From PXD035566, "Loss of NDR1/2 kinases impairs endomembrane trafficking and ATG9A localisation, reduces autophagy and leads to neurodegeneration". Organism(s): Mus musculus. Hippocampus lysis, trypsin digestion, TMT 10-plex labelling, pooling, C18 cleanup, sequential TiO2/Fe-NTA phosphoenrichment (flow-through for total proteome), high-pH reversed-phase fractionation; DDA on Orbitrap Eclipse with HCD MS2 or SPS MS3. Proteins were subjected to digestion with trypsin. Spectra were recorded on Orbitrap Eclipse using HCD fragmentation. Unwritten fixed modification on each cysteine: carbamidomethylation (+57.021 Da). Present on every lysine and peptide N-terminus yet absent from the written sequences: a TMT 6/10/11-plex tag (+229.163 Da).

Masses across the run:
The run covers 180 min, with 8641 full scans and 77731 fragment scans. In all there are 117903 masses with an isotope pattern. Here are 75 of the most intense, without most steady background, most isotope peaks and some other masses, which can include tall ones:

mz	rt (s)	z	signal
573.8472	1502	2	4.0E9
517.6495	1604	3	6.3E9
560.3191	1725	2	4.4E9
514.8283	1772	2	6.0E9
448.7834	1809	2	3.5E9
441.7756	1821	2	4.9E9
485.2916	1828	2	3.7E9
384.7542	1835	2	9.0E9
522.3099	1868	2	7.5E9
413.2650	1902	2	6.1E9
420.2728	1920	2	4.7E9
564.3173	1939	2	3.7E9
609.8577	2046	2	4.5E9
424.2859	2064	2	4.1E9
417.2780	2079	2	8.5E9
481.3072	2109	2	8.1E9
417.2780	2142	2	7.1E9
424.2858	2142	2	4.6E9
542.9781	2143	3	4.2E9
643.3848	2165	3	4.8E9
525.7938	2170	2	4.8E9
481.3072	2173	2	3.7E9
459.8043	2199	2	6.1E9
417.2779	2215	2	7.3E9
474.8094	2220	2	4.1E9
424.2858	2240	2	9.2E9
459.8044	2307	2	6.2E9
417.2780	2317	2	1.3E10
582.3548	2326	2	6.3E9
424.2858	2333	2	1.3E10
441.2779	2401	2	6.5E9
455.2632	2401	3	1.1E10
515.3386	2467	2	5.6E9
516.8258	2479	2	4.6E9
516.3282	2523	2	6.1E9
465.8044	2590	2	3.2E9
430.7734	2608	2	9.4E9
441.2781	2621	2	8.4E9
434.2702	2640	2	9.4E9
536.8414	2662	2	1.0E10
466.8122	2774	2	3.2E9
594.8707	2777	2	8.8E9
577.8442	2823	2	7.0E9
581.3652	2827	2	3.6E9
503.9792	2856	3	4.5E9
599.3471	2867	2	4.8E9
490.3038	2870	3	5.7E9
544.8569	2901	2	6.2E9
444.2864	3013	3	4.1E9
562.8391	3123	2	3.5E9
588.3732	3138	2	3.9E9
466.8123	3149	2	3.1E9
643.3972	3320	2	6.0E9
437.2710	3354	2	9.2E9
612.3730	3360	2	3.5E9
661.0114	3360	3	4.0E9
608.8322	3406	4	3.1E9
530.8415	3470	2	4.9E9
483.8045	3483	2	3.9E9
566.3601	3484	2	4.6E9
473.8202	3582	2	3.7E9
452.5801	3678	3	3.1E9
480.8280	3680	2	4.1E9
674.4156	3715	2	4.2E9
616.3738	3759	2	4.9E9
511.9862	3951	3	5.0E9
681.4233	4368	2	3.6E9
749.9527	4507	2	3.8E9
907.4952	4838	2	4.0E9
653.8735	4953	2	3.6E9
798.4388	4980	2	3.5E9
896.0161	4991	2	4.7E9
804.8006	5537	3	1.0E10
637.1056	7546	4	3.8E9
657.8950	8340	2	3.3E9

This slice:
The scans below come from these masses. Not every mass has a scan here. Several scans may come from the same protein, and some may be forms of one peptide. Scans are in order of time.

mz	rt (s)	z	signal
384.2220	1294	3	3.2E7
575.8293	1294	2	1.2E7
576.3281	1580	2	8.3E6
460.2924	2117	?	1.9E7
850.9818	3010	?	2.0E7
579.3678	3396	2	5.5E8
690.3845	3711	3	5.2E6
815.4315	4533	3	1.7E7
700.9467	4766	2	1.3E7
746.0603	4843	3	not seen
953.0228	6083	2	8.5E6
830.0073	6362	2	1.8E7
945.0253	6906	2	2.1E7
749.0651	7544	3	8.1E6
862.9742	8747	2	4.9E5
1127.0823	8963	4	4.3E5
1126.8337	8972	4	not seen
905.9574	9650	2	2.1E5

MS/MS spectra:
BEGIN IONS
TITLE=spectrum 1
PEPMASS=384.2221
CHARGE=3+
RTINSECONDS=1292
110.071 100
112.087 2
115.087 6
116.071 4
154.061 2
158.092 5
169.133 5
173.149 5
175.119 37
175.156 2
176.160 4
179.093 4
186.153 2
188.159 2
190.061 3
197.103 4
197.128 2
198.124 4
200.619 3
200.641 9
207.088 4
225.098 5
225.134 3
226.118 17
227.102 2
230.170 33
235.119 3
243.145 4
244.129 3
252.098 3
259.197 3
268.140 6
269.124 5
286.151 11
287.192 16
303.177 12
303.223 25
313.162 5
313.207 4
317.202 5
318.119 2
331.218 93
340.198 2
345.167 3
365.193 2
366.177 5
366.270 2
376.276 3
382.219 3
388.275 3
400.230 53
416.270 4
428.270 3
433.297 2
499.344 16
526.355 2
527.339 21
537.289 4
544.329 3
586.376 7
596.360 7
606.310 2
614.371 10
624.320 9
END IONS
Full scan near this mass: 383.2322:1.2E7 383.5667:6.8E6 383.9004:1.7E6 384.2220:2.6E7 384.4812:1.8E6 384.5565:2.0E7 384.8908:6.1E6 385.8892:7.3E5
Rank 1: TPVSHPQR
Assignment confidence: almost certain
From: RIKEN cDNA 2900026A02 gene (2900026A02Rik, A0A1D5RLN6)
Matched peaks: 175.119 is y1; 303.177 is y2; 400.230 is y3; 200.619 is y3^2+; 537.289 is y4; 624.320 is y5; 331.218 is b1; 428.270 is b2; 527.339 is b3; 614.371 is b4; 158.092 is y1-17; 286.151 is y2-17; 382.219 is y3-18; 606.310 is y5-18; 596.360 is b4-18; 303.223 is a1; 499.344 is a3; 586.376 is a4; 169.133 is internal-PV-28; 197.103 is internal-SH-28; 197.128 is internal-PV; 198.124 is internal-PQ-28; 207.088 is internal-SH-18; 225.098 is internal-SH; 226.118 is internal-PQ; 235.119 is internal-HP; 110.071 is imm H; 112.087 is imm R-17; 230.170 is cleaved tag

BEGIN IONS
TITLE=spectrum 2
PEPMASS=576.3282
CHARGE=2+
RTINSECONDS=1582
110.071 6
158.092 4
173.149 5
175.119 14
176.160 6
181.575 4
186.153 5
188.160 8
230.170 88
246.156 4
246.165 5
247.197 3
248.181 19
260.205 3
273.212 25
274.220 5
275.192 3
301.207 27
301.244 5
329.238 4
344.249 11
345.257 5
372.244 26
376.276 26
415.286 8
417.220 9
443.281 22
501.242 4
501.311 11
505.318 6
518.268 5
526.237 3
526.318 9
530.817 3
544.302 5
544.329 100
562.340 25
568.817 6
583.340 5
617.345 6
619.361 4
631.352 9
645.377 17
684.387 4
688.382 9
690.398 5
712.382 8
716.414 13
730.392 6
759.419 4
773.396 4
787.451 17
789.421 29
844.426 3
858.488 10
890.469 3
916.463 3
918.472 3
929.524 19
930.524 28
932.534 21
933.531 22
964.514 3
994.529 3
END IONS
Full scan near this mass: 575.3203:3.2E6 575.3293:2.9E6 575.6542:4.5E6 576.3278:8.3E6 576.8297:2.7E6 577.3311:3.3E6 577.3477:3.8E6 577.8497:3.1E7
Rank 1: AAAM(ox)GEK
Assignment confidence: almost certain
From: Kinase suppressor of Ras 1 (Ksr1, Q61097)
Matched peaks: 376.276 is y1; 505.318 is y2; 562.340 is y3; 301.207 is b1; 372.244 is b2; 443.281 is b3; 544.329 is y3-18; 645.377 is y4-64; 716.414 is y5-64; 787.451 is y6-64; 417.220 is y6-18^2+; 526.318 is b4-64; 583.340 is b5-64; 712.382 is b6-64; 273.212 is a1; 344.249 is a2; 415.286 is a3; 230.170 is cleaved tag

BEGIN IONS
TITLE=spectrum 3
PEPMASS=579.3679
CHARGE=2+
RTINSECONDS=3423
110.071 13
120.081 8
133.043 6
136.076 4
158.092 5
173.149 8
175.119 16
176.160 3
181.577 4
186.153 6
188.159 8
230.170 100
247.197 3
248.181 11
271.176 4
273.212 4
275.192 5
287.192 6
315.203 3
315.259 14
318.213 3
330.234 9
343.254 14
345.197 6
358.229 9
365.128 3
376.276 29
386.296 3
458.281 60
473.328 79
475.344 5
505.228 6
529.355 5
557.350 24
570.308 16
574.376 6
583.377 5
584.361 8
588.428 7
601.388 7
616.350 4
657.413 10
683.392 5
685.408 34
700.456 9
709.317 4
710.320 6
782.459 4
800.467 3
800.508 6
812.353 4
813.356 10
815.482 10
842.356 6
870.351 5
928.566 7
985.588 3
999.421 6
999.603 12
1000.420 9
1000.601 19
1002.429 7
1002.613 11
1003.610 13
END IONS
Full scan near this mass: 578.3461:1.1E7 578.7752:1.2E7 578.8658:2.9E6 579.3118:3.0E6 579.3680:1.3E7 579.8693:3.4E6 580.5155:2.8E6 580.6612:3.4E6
Rank 1: GAPDLVK
Assignment confidence: about even
From: MPN domain-containing protein (Mpnd, Q3TV65), if the peptide is right
Matched peaks: 376.276 is y1; 475.344 is y2; 588.428 is y3; 800.508 is y5; 287.192 is b1; 358.229 is b2; 570.308 is b4; 683.392 is b5; 782.459 is b6; 330.234 is a2; 230.170 is cleaved tag

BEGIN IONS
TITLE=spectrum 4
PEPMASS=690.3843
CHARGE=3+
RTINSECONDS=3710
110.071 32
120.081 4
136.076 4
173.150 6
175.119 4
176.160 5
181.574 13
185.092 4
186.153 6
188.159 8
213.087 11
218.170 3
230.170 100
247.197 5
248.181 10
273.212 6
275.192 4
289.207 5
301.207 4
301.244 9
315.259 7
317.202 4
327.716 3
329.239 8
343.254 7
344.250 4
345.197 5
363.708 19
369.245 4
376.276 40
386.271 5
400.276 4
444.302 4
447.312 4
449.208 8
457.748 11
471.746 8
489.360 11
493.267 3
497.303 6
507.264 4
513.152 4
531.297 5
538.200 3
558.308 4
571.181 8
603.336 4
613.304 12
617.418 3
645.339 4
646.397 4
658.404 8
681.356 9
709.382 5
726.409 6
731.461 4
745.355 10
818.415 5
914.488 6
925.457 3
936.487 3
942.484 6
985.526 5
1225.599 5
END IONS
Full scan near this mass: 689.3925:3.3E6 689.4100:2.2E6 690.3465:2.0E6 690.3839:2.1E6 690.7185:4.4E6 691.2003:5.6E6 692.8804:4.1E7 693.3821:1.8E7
Rank 1: RQPDSEAPDLNQLK
Assignment confidence: almost certain
From: RIKEN cDNA 2900026A02 gene (2900026A02Rik, A0A1D5RLN6)
Matched peaks: 376.276 is y1; 489.360 is y2; 617.418 is y3; 731.461 is y4; 386.271 is b1; 726.409 is b4; 363.708 is b4^2+; 942.484 is b6; 471.746 is b6^2+; 507.264 is b7^2+; 1225.599 is b9; 613.304 is b9^2+; 497.303 is b2-17; 709.382 is b4-17; 925.457 is b6-17; 914.488 is a6; 681.356 is internal-PDLNQL; 230.170 is cleaved tag

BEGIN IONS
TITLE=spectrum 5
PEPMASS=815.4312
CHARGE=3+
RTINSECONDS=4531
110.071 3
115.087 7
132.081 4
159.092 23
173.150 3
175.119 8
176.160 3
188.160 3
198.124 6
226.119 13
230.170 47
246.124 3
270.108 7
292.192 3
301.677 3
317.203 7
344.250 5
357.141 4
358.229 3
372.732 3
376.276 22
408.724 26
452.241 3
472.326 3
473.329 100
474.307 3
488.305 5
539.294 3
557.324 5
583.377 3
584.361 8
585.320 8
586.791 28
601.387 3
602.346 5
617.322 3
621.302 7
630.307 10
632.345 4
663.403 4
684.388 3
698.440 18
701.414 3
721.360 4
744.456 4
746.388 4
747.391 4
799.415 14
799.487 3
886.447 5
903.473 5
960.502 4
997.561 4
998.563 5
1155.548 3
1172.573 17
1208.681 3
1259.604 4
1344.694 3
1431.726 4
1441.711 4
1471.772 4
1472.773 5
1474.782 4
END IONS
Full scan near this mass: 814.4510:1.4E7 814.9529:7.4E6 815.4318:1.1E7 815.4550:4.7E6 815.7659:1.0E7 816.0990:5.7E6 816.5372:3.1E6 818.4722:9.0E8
Rank 1: RSEVDSPGDSLSWTPQPK
Assignment confidence: almost certain
From: RIKEN cDNA 2900026A02 gene (2900026A02Rik, A0A1D5RLN6)
Matched peaks: 376.276 is y1; 473.329 is y2; 601.387 is y3; 698.440 is y4; 799.487 is y5; 602.346 is b3; 301.677 is b3^2+; 701.414 is b4; 408.724 is b5^2+; 903.473 is b6; 452.241 is b6^2+; 1172.573 is b9; 586.791 is b9^2+; 1259.604 is b10; 630.307 is b10^2+; 583.377 is y3-18; 584.361 is y3-17; 585.320 is b3-17; 684.388 is b4-17; 799.415 is b5-17; 886.447 is b6-17; 1155.548 is b9-17; 621.302 is b10-18^2+; 1441.711 is b12-18; 721.360 is b12-18^2+; 198.124 is internal-PQ-28; 226.119 is internal-PQ; 270.108 is internal-PGD; 357.141 is internal-DSPG; 159.092 is imm W; 230.170 is cleaved tag

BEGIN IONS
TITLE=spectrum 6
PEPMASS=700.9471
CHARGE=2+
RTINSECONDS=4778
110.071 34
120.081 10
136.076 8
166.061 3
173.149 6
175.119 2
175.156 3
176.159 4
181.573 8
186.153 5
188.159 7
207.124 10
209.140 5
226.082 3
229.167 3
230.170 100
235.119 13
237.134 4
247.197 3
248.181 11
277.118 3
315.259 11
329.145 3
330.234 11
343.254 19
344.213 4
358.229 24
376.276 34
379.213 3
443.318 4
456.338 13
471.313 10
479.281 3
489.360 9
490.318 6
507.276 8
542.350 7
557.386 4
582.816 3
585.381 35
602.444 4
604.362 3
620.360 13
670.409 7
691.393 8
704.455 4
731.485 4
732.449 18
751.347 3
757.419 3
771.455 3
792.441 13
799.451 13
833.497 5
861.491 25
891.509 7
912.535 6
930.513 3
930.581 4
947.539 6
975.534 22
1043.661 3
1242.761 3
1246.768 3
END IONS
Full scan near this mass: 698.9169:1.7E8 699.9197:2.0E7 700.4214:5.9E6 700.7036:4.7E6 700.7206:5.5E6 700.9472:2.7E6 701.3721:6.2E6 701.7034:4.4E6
Rank 1: QIAQEIIK
Assignment confidence: almost certain
From: Kinase suppressor of Ras 1 (Ksr1, Q61097)
Matched peaks: 376.276 is y1; 489.360 is y2; 602.444 is y3; 731.485 is y4; 930.581 is y6; 1043.661 is y7; 358.229 is b1; 471.313 is b2; 542.350 is b3; 670.409 is b4; 799.451 is b5; 912.535 is b6; 330.234 is a1; 443.318 is a2; 771.455 is a5; 329.145 is internal-AQE; 230.170 is cleaved tag
Looks chimeric with: ILEFENPHVTSNNK (3+, m/z 700.72): 456.338 is b2; 490.318 is y2; 585.381 is b3; 604.362 is y3; 691.393 is y4; 732.449 is b4; 792.441 is y5; 861.491 is b5; 891.509 is y6; 975.534 is b6

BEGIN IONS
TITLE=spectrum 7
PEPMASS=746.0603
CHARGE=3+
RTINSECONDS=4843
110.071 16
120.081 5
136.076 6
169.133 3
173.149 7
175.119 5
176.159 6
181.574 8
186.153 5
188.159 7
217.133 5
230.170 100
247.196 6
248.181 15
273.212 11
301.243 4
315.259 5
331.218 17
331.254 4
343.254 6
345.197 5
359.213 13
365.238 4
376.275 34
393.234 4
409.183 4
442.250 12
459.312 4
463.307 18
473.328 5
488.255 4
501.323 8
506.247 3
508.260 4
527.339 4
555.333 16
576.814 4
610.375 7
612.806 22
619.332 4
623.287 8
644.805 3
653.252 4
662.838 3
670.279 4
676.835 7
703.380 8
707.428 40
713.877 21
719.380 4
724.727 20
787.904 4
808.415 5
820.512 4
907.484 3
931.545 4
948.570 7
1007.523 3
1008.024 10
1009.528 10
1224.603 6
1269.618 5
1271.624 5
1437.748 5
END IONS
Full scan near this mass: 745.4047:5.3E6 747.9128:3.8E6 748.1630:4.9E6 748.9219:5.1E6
Rank 1: EM(ox)IPGRDEDQLPFSK
Assignment confidence: almost certain
From: Kinase suppressor of Ras 1 (Ksr1, Q61097)
Matched peaks: 376.275 is y1; 463.307 is y2; 610.375 is y3; 707.428 is y4; 820.512 is y5; 948.570 is y6; 359.213 is b1; 506.247 is b2; 619.332 is b3; 644.805 is b9^2+; 931.545 is y6-17; 442.250 is b2-64; 555.333 is b3-64; 1224.603 is b9-64; 331.218 is a1; 724.727 is prec-64^3+; 670.279 is internal-PGRDED; 120.081 is imm F; 230.170 is cleaved tag

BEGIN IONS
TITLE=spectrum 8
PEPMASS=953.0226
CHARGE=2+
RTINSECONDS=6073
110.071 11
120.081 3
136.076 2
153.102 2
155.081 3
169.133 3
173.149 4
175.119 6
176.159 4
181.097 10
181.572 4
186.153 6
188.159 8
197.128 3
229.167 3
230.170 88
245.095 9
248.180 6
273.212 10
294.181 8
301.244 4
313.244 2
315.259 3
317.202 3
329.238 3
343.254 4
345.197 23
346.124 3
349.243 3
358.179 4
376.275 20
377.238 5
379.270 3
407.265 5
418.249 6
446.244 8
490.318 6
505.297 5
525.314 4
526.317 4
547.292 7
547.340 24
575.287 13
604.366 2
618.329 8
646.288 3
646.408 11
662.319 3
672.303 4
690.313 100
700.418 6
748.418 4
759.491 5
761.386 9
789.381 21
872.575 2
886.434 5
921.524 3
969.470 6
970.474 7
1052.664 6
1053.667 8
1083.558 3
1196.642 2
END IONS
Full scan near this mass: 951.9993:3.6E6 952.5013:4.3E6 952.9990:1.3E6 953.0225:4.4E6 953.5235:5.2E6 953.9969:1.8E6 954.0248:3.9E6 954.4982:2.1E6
Rank 1: DTEDVPM(ox)ILVGNK
Assignment confidence: almost certain
From: Ras-related protein Rap-1A (Rap1a, P62835)
Matched peaks: 376.275 is y1; 490.318 is y2; 547.340 is y3; 646.408 is y4; 759.491 is y5; 872.575 is y6; 345.197 is b1; 446.244 is b2; 575.287 is b3; 690.313 is b4; 789.381 is b5; 886.434 is b6; 1052.664 is y8-64; 672.303 is b4-18; 969.470 is b7-64; 317.202 is a1; 418.249 is a2; 547.292 is a3; 662.319 is a4; 761.386 is a5; 169.133 is internal-VP-28; 197.128 is internal-VP; 245.095 is internal-PM(ox); 346.124 is internal-TED; 358.179 is internal-PM(ox)I; 230.170 is cleaved tag; 970.474 is b7-64 isotope; 1053.667 is y8-64 isotope

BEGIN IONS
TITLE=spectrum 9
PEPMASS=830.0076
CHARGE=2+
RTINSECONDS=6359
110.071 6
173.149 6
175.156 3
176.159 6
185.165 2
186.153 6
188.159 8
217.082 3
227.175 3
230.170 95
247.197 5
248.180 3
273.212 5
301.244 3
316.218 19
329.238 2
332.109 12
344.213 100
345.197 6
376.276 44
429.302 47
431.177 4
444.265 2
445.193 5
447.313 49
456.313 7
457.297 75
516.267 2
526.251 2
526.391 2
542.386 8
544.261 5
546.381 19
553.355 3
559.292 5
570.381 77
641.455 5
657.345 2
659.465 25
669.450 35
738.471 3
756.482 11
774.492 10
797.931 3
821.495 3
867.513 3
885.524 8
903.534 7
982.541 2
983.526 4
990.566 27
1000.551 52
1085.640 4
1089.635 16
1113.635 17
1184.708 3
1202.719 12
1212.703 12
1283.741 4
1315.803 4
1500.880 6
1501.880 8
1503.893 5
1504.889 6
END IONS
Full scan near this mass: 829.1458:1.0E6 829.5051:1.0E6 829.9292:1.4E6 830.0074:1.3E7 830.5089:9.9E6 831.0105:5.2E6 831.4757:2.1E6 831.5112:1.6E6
Rank 1: NILVSEDLVAK
Assignment confidence: almost certain
From: Megakaryocyte-associated tyrosine-protein kinase (Matk, P41242)
Matched peaks: 376.276 is y1; 447.313 is y2; 546.381 is y3; 659.465 is y4; 774.492 is y5; 903.534 is y6; 990.566 is y7; 1089.635 is y8; 1202.719 is y9; 1315.803 is y10; 344.213 is b1; 457.297 is b2; 570.381 is b3; 669.450 is b4; 756.482 is b5; 885.524 is b6; 1000.551 is b7; 1113.635 is b8; 1212.703 is b9; 1283.741 is b10; 641.455 is y4-18; 1184.708 is y9-18; 553.355 is b3-17; 738.471 is b5-18; 867.513 is b6-18; 982.541 is b7-18; 983.526 is b7-17; 316.218 is a1; 429.302 is a2; 542.386 is a3; 1085.640 is a8; 821.495 is prec-17^2+; 217.082 is internal-SE; 227.175 is internal-IL; 332.109 is internal-SED; 431.177 is internal-VSED; 445.193 is internal-SEDL; 230.170 is cleaved tag

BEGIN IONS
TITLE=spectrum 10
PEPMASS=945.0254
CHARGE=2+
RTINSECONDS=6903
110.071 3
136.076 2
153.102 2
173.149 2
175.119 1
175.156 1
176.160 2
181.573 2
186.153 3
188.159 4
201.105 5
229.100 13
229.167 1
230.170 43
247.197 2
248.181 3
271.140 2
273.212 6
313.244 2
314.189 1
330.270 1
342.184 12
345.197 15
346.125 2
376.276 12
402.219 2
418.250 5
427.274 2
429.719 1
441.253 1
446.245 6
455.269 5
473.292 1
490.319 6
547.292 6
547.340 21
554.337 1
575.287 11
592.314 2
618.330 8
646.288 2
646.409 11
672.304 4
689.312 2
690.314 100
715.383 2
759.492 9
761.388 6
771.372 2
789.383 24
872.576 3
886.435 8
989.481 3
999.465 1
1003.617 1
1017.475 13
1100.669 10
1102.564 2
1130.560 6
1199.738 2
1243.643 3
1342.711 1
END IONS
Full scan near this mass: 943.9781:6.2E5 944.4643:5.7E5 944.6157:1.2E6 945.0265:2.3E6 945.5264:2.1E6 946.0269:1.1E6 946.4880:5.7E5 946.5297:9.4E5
Against scan 8, the neutral mass is about 15.99 Da lighter. Shared peaks include scan 8's b5, b6, y1, y2, y3, y4, y5 and y6.
Rank 1: DTEDVPMILVGNK
Assignment confidence: almost certain
From: Ras-related protein Rap-1A (Rap1a, P62835)
Matched peaks: 376.276 is y1; 490.319 is y2; 547.340 is y3; 646.409 is y4; 759.492 is y5; 872.576 is y6; 1003.617 is y7; 1100.669 is y8; 1199.738 is y9; 345.197 is b1; 446.245 is b2; 575.287 is b3; 690.314 is b4; 789.383 is b5; 886.435 is b6; 1017.475 is b7; 1130.560 is b8; 1243.643 is b9; 1342.711 is b10; 473.292 is y2-17; 672.304 is b4-18; 771.372 is b5-18; 999.465 is b7-18; 418.250 is a2; 547.292 is a3; 761.388 is a5; 989.481 is a7; 1102.564 is a8; 201.105 is internal-PM-28; 229.100 is internal-PM; 271.140 is internal-VGN; 342.184 is internal-PMI; 346.125 is internal-TED; 441.253 is internal-VPMI; 455.269 is internal-PMIL; 554.337 is internal-PMILV; 230.170 is cleaved tag

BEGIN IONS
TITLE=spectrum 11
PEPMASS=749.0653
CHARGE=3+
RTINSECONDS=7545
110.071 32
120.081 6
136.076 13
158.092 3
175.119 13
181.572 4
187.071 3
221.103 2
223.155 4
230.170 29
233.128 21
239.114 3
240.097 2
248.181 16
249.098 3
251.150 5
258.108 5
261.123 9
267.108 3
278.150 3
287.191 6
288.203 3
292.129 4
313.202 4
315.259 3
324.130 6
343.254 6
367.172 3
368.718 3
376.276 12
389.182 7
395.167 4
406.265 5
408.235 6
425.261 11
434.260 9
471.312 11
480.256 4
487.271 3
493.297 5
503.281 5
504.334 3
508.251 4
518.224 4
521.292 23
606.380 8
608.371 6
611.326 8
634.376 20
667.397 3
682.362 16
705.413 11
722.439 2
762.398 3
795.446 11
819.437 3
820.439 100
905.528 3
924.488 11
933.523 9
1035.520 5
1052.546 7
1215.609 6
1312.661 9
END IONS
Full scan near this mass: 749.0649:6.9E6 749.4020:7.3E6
Rank 1: GFSLADIPYQEIAGEHLR
Assignment confidence: almost certain
From: Glypican-6 (Gpc6, Q9R087)
Matched peaks: 175.119 is y1; 288.203 is y2; 425.261 is y3; 611.326 is y5; 682.362 is y6; 795.446 is y7; 924.488 is y8; 1052.546 is y9; 1215.609 is y10; 1312.661 is y11; 287.191 is b1; 434.260 is b2; 521.292 is b3; 634.376 is b4; 705.413 is b5; 820.439 is b6; 933.523 is b7; 158.092 is y1-17; 408.235 is y3-17; 1035.520 is y9-17; 503.281 is b3-18; 406.265 is a2; 493.297 is a3; 606.380 is a4; 905.528 is a7; 187.071 is internal-AD; 223.155 is internal-HL-28; 233.128 is internal-PY-28; 239.114 is internal-EH-28; 240.097 is internal-QE-18; 249.098 is internal-EH-18; 251.150 is internal-HL; 258.108 is internal-QE; 261.123 is internal-PY; 267.108 is internal-EH; 292.129 is internal-YQ; 324.130 is internal-GEH; 389.182 is internal-PYQ; 395.167 is internal-AGEH; 518.224 is internal-PYQE; 110.071 is imm H; 120.081 is imm F; 136.076 is imm Y; 230.170 is cleaved tag

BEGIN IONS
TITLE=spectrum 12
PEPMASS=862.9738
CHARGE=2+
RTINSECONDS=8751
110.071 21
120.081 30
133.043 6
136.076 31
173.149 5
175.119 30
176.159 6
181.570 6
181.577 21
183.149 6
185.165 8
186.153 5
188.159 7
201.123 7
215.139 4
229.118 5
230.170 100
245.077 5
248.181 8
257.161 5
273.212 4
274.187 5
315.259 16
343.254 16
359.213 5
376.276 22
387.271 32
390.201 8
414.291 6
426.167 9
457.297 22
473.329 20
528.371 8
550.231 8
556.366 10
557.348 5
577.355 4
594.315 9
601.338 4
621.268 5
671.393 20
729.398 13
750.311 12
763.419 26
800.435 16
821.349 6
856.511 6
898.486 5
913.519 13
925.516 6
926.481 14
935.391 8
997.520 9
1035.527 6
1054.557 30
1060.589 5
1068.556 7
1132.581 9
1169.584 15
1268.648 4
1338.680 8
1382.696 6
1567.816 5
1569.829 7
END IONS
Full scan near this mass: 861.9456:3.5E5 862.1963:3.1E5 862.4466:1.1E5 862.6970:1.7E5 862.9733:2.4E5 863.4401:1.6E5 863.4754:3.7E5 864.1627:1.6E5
Rank 1: INVN(deam)EIFYDLVR
Assignment confidence: almost certain
From: Ras-related protein Rap-1A (Rap1a, P62835) (or a close relative)
Matched peaks: 175.119 is y1; 274.187 is y2; 387.271 is y3; 925.516 is y7; 1054.557 is y8; 1169.584 is y9; 1268.648 is y10; 1382.696 is y11; 343.254 is b1; 457.297 is b2; 556.366 is b3; 671.393 is b4; 800.435 is b5; 913.519 is b6; 1060.589 is b7; 1338.680 is b9; 257.161 is y2-17; 315.259 is a1; 528.371 is a3; 201.123 is internal-DL-28; 229.118 is internal-DL; 245.077 is internal-N(deam)E; 390.201 is internal-EIF; 426.167 is internal-FYD; 120.081 is imm F; 136.076 is imm Y; 230.170 is cleaved tag

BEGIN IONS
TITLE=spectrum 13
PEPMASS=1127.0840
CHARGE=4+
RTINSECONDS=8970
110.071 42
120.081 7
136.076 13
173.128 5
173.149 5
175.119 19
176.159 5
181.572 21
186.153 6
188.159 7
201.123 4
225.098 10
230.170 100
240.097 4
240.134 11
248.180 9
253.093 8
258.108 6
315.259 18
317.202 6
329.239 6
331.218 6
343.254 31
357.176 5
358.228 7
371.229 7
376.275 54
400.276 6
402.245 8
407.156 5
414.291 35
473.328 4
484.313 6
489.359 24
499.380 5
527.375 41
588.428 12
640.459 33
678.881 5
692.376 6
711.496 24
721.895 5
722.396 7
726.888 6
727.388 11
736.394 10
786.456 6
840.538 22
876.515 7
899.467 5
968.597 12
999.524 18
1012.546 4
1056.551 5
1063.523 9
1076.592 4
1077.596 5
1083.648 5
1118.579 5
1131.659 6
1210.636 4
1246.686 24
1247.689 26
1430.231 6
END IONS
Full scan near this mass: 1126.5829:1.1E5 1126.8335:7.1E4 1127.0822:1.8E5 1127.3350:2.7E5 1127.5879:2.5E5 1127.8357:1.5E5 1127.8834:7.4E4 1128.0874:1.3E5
Rank 1: LAILAEQYDHSINEM(ox)LSTQALRLDEAQEAECQVLK isolated at M+1
Assignment confidence: highly likely
From: Serine/threonine-protein kinase TAO1 (Taok1, Q5F2E8)
Matched peaks: 376.275 is y1; 489.359 is y2; 588.428 is y3; 876.515 is y5; 1076.592 is y7; 343.254 is b1; 414.291 is b2; 527.375 is b3; 640.459 is b4; 711.496 is b5; 840.538 is b6; 968.597 is b7; 1131.659 is b8; 1246.686 is b9; 692.376 is b10^2+; 726.888 is b11-18^2+; 315.259 is a1; 499.380 is a3; 173.128 is internal-SI-28; 201.123 is internal-SI; 225.098 is internal-HS; 240.097 is internal-EQ-18; 253.093 is internal-DH; 258.108 is internal-EQ; 357.176 is internal-INE; 407.156 is internal-QYD; 110.071 is imm H; 136.076 is imm Y; 230.170 is cleaved tag; 727.388 is b11-18^2+ isotope; 1077.596 is y7 isotope; 1247.689 is b9 isotope

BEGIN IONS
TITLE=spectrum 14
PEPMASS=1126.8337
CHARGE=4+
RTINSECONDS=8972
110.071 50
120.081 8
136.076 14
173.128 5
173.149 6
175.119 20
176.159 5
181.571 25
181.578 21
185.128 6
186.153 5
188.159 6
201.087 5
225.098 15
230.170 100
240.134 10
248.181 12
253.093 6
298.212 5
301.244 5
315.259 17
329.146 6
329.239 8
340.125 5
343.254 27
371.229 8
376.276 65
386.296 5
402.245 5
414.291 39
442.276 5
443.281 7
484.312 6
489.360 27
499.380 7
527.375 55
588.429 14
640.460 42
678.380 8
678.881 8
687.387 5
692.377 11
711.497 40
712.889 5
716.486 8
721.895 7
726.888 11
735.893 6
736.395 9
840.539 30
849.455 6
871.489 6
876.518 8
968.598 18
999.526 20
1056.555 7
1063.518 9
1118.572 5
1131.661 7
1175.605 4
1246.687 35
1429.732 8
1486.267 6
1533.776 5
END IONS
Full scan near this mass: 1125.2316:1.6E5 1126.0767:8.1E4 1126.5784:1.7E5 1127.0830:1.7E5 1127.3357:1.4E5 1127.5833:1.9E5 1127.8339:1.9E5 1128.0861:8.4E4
Rank 1: LAILAEQYDHSINEM(ox)LSTQALRLDEAQEAECQVLK
Assignment confidence: almost certain
From: Serine/threonine-protein kinase TAO1 (Taok1, Q5F2E8)
Matched peaks: 376.276 is y1; 489.360 is y2; 588.429 is y3; 716.486 is y4; 876.518 is y5; 1533.776 is y11; 343.254 is b1; 414.291 is b2; 527.375 is b3; 640.460 is b4; 711.497 is b5; 840.539 is b6; 968.598 is b7; 1131.661 is b8; 1246.687 is b9; 692.377 is b10^2+; 735.893 is b11^2+; 849.455 is b13^2+; 1486.267 is b24^2+; 726.888 is b11-18^2+; 315.259 is a1; 386.296 is a2; 499.380 is a3; 185.128 is internal-AI; 201.087 is internal-AE; 225.098 is internal-HS; 253.093 is internal-DH; 298.212 is internal-AIL; 329.146 is internal-AEQ; 340.125 is internal-DHS; 110.071 is imm H; 136.076 is imm Y; 230.170 is cleaved tag; 736.395 is b11^2+ isotope

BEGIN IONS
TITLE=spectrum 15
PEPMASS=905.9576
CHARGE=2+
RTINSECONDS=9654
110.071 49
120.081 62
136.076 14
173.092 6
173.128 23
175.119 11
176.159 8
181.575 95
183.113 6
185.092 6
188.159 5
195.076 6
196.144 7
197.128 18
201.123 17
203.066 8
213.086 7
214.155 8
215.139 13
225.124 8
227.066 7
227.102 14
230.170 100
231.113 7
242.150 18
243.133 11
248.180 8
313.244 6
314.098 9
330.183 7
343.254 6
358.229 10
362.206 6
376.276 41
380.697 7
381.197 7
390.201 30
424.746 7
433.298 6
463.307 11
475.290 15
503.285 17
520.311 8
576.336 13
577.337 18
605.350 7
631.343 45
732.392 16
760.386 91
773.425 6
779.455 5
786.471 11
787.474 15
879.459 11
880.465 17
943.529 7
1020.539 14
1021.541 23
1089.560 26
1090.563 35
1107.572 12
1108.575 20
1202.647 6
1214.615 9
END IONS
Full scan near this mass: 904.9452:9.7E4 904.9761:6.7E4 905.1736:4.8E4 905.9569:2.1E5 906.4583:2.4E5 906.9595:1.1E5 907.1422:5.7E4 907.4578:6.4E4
Rank 1: CIQEFISLQLEDS
Assignment confidence: more likely than not
From: Arf-GAP with coiled-coil, ANK repeat and PH domain-containing protein (Acap2, A0A5F8MPT4), if the peptide is right
Matched peaks: 390.201 is b1; 503.285 is b2; 631.343 is b3; 760.386 is b4; 1020.539 is b6; 1107.572 is b7; 203.066 is y2-18; 1089.560 is b7-18; 1202.647 is b8-18; 362.206 is a1; 475.290 is a2; 732.392 is a4; 120.081 is imm F; 230.170 is cleaved tag; 1090.563 is b7-18 isotope

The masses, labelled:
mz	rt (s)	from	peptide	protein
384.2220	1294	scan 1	TPVSHPQR	RIKEN cDNA 2900026A02 gene (A0A1D5RLN6)
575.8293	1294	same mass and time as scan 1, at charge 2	TPVSHPQR	RIKEN cDNA 2900026A02 gene (A0A1D5RLN6)
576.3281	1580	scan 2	AAAM(ox)GEK	Ksr1
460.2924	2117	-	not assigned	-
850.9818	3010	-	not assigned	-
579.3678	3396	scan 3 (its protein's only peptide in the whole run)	GAPDLVK (only a guess)	Mpnd, if the peptide is right (rests on one peptide)
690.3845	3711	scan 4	RQPDSEAPDLNQLK	RIKEN cDNA 2900026A02 gene (A0A1D5RLN6)
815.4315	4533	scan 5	RSEVDSPGDSLSWTPQPK	RIKEN cDNA 2900026A02 gene (A0A1D5RLN6)
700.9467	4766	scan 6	QIAQEIIK	Ksr1
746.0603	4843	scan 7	EM(ox)IPGRDEDQLPFSK	Ksr1
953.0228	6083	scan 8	DTEDVPM(ox)ILVGNK	Rap1a
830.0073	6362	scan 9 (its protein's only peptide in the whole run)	NILVSEDLVAK	Matk (rests on one peptide)
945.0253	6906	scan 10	DTEDVPMILVGNK	Rap1a
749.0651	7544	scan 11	GFSLADIPYQEIAGEHLR	Gpc6
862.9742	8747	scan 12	INVN(deam)EIFYDLVR	Rap1a (or a close relative)
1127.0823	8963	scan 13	LAILAEQYDHSINEM(ox)LSTQALRLDEAQEAECQVLK isolated at M+1	Taok1
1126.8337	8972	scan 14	LAILAEQYDHSINEM(ox)LSTQALRLDEAQEAECQVLK	Taok1
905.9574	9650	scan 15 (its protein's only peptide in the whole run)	CIQEFISLQLEDS (uncertain)	Acap2, if the peptide is right (rests on one peptide)

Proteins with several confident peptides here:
- Scans 1, 4 and 5: 3 peptides of RIKEN cDNA 2900026A02 gene (2900026A02Rik, A0A1D5RLN6). These scans cover residues 85-98, 292-299 and 318-335 of its 385 residues.
- Scans 2, 6 and 7: 3 peptides of Kinase suppressor of Ras 1 (Ksr1, Q61097). These scans cover residues 8-14, 662-669 and 736-750 of its 873 residues.
- Scans 8, 10 and 12: 2 peptides of Ras-related protein Rap-1A (Rap1a, P62835). These scans cover residues 105-117 and 152-163 of its 184 residues. 1 of the peptides could also come from a close relative.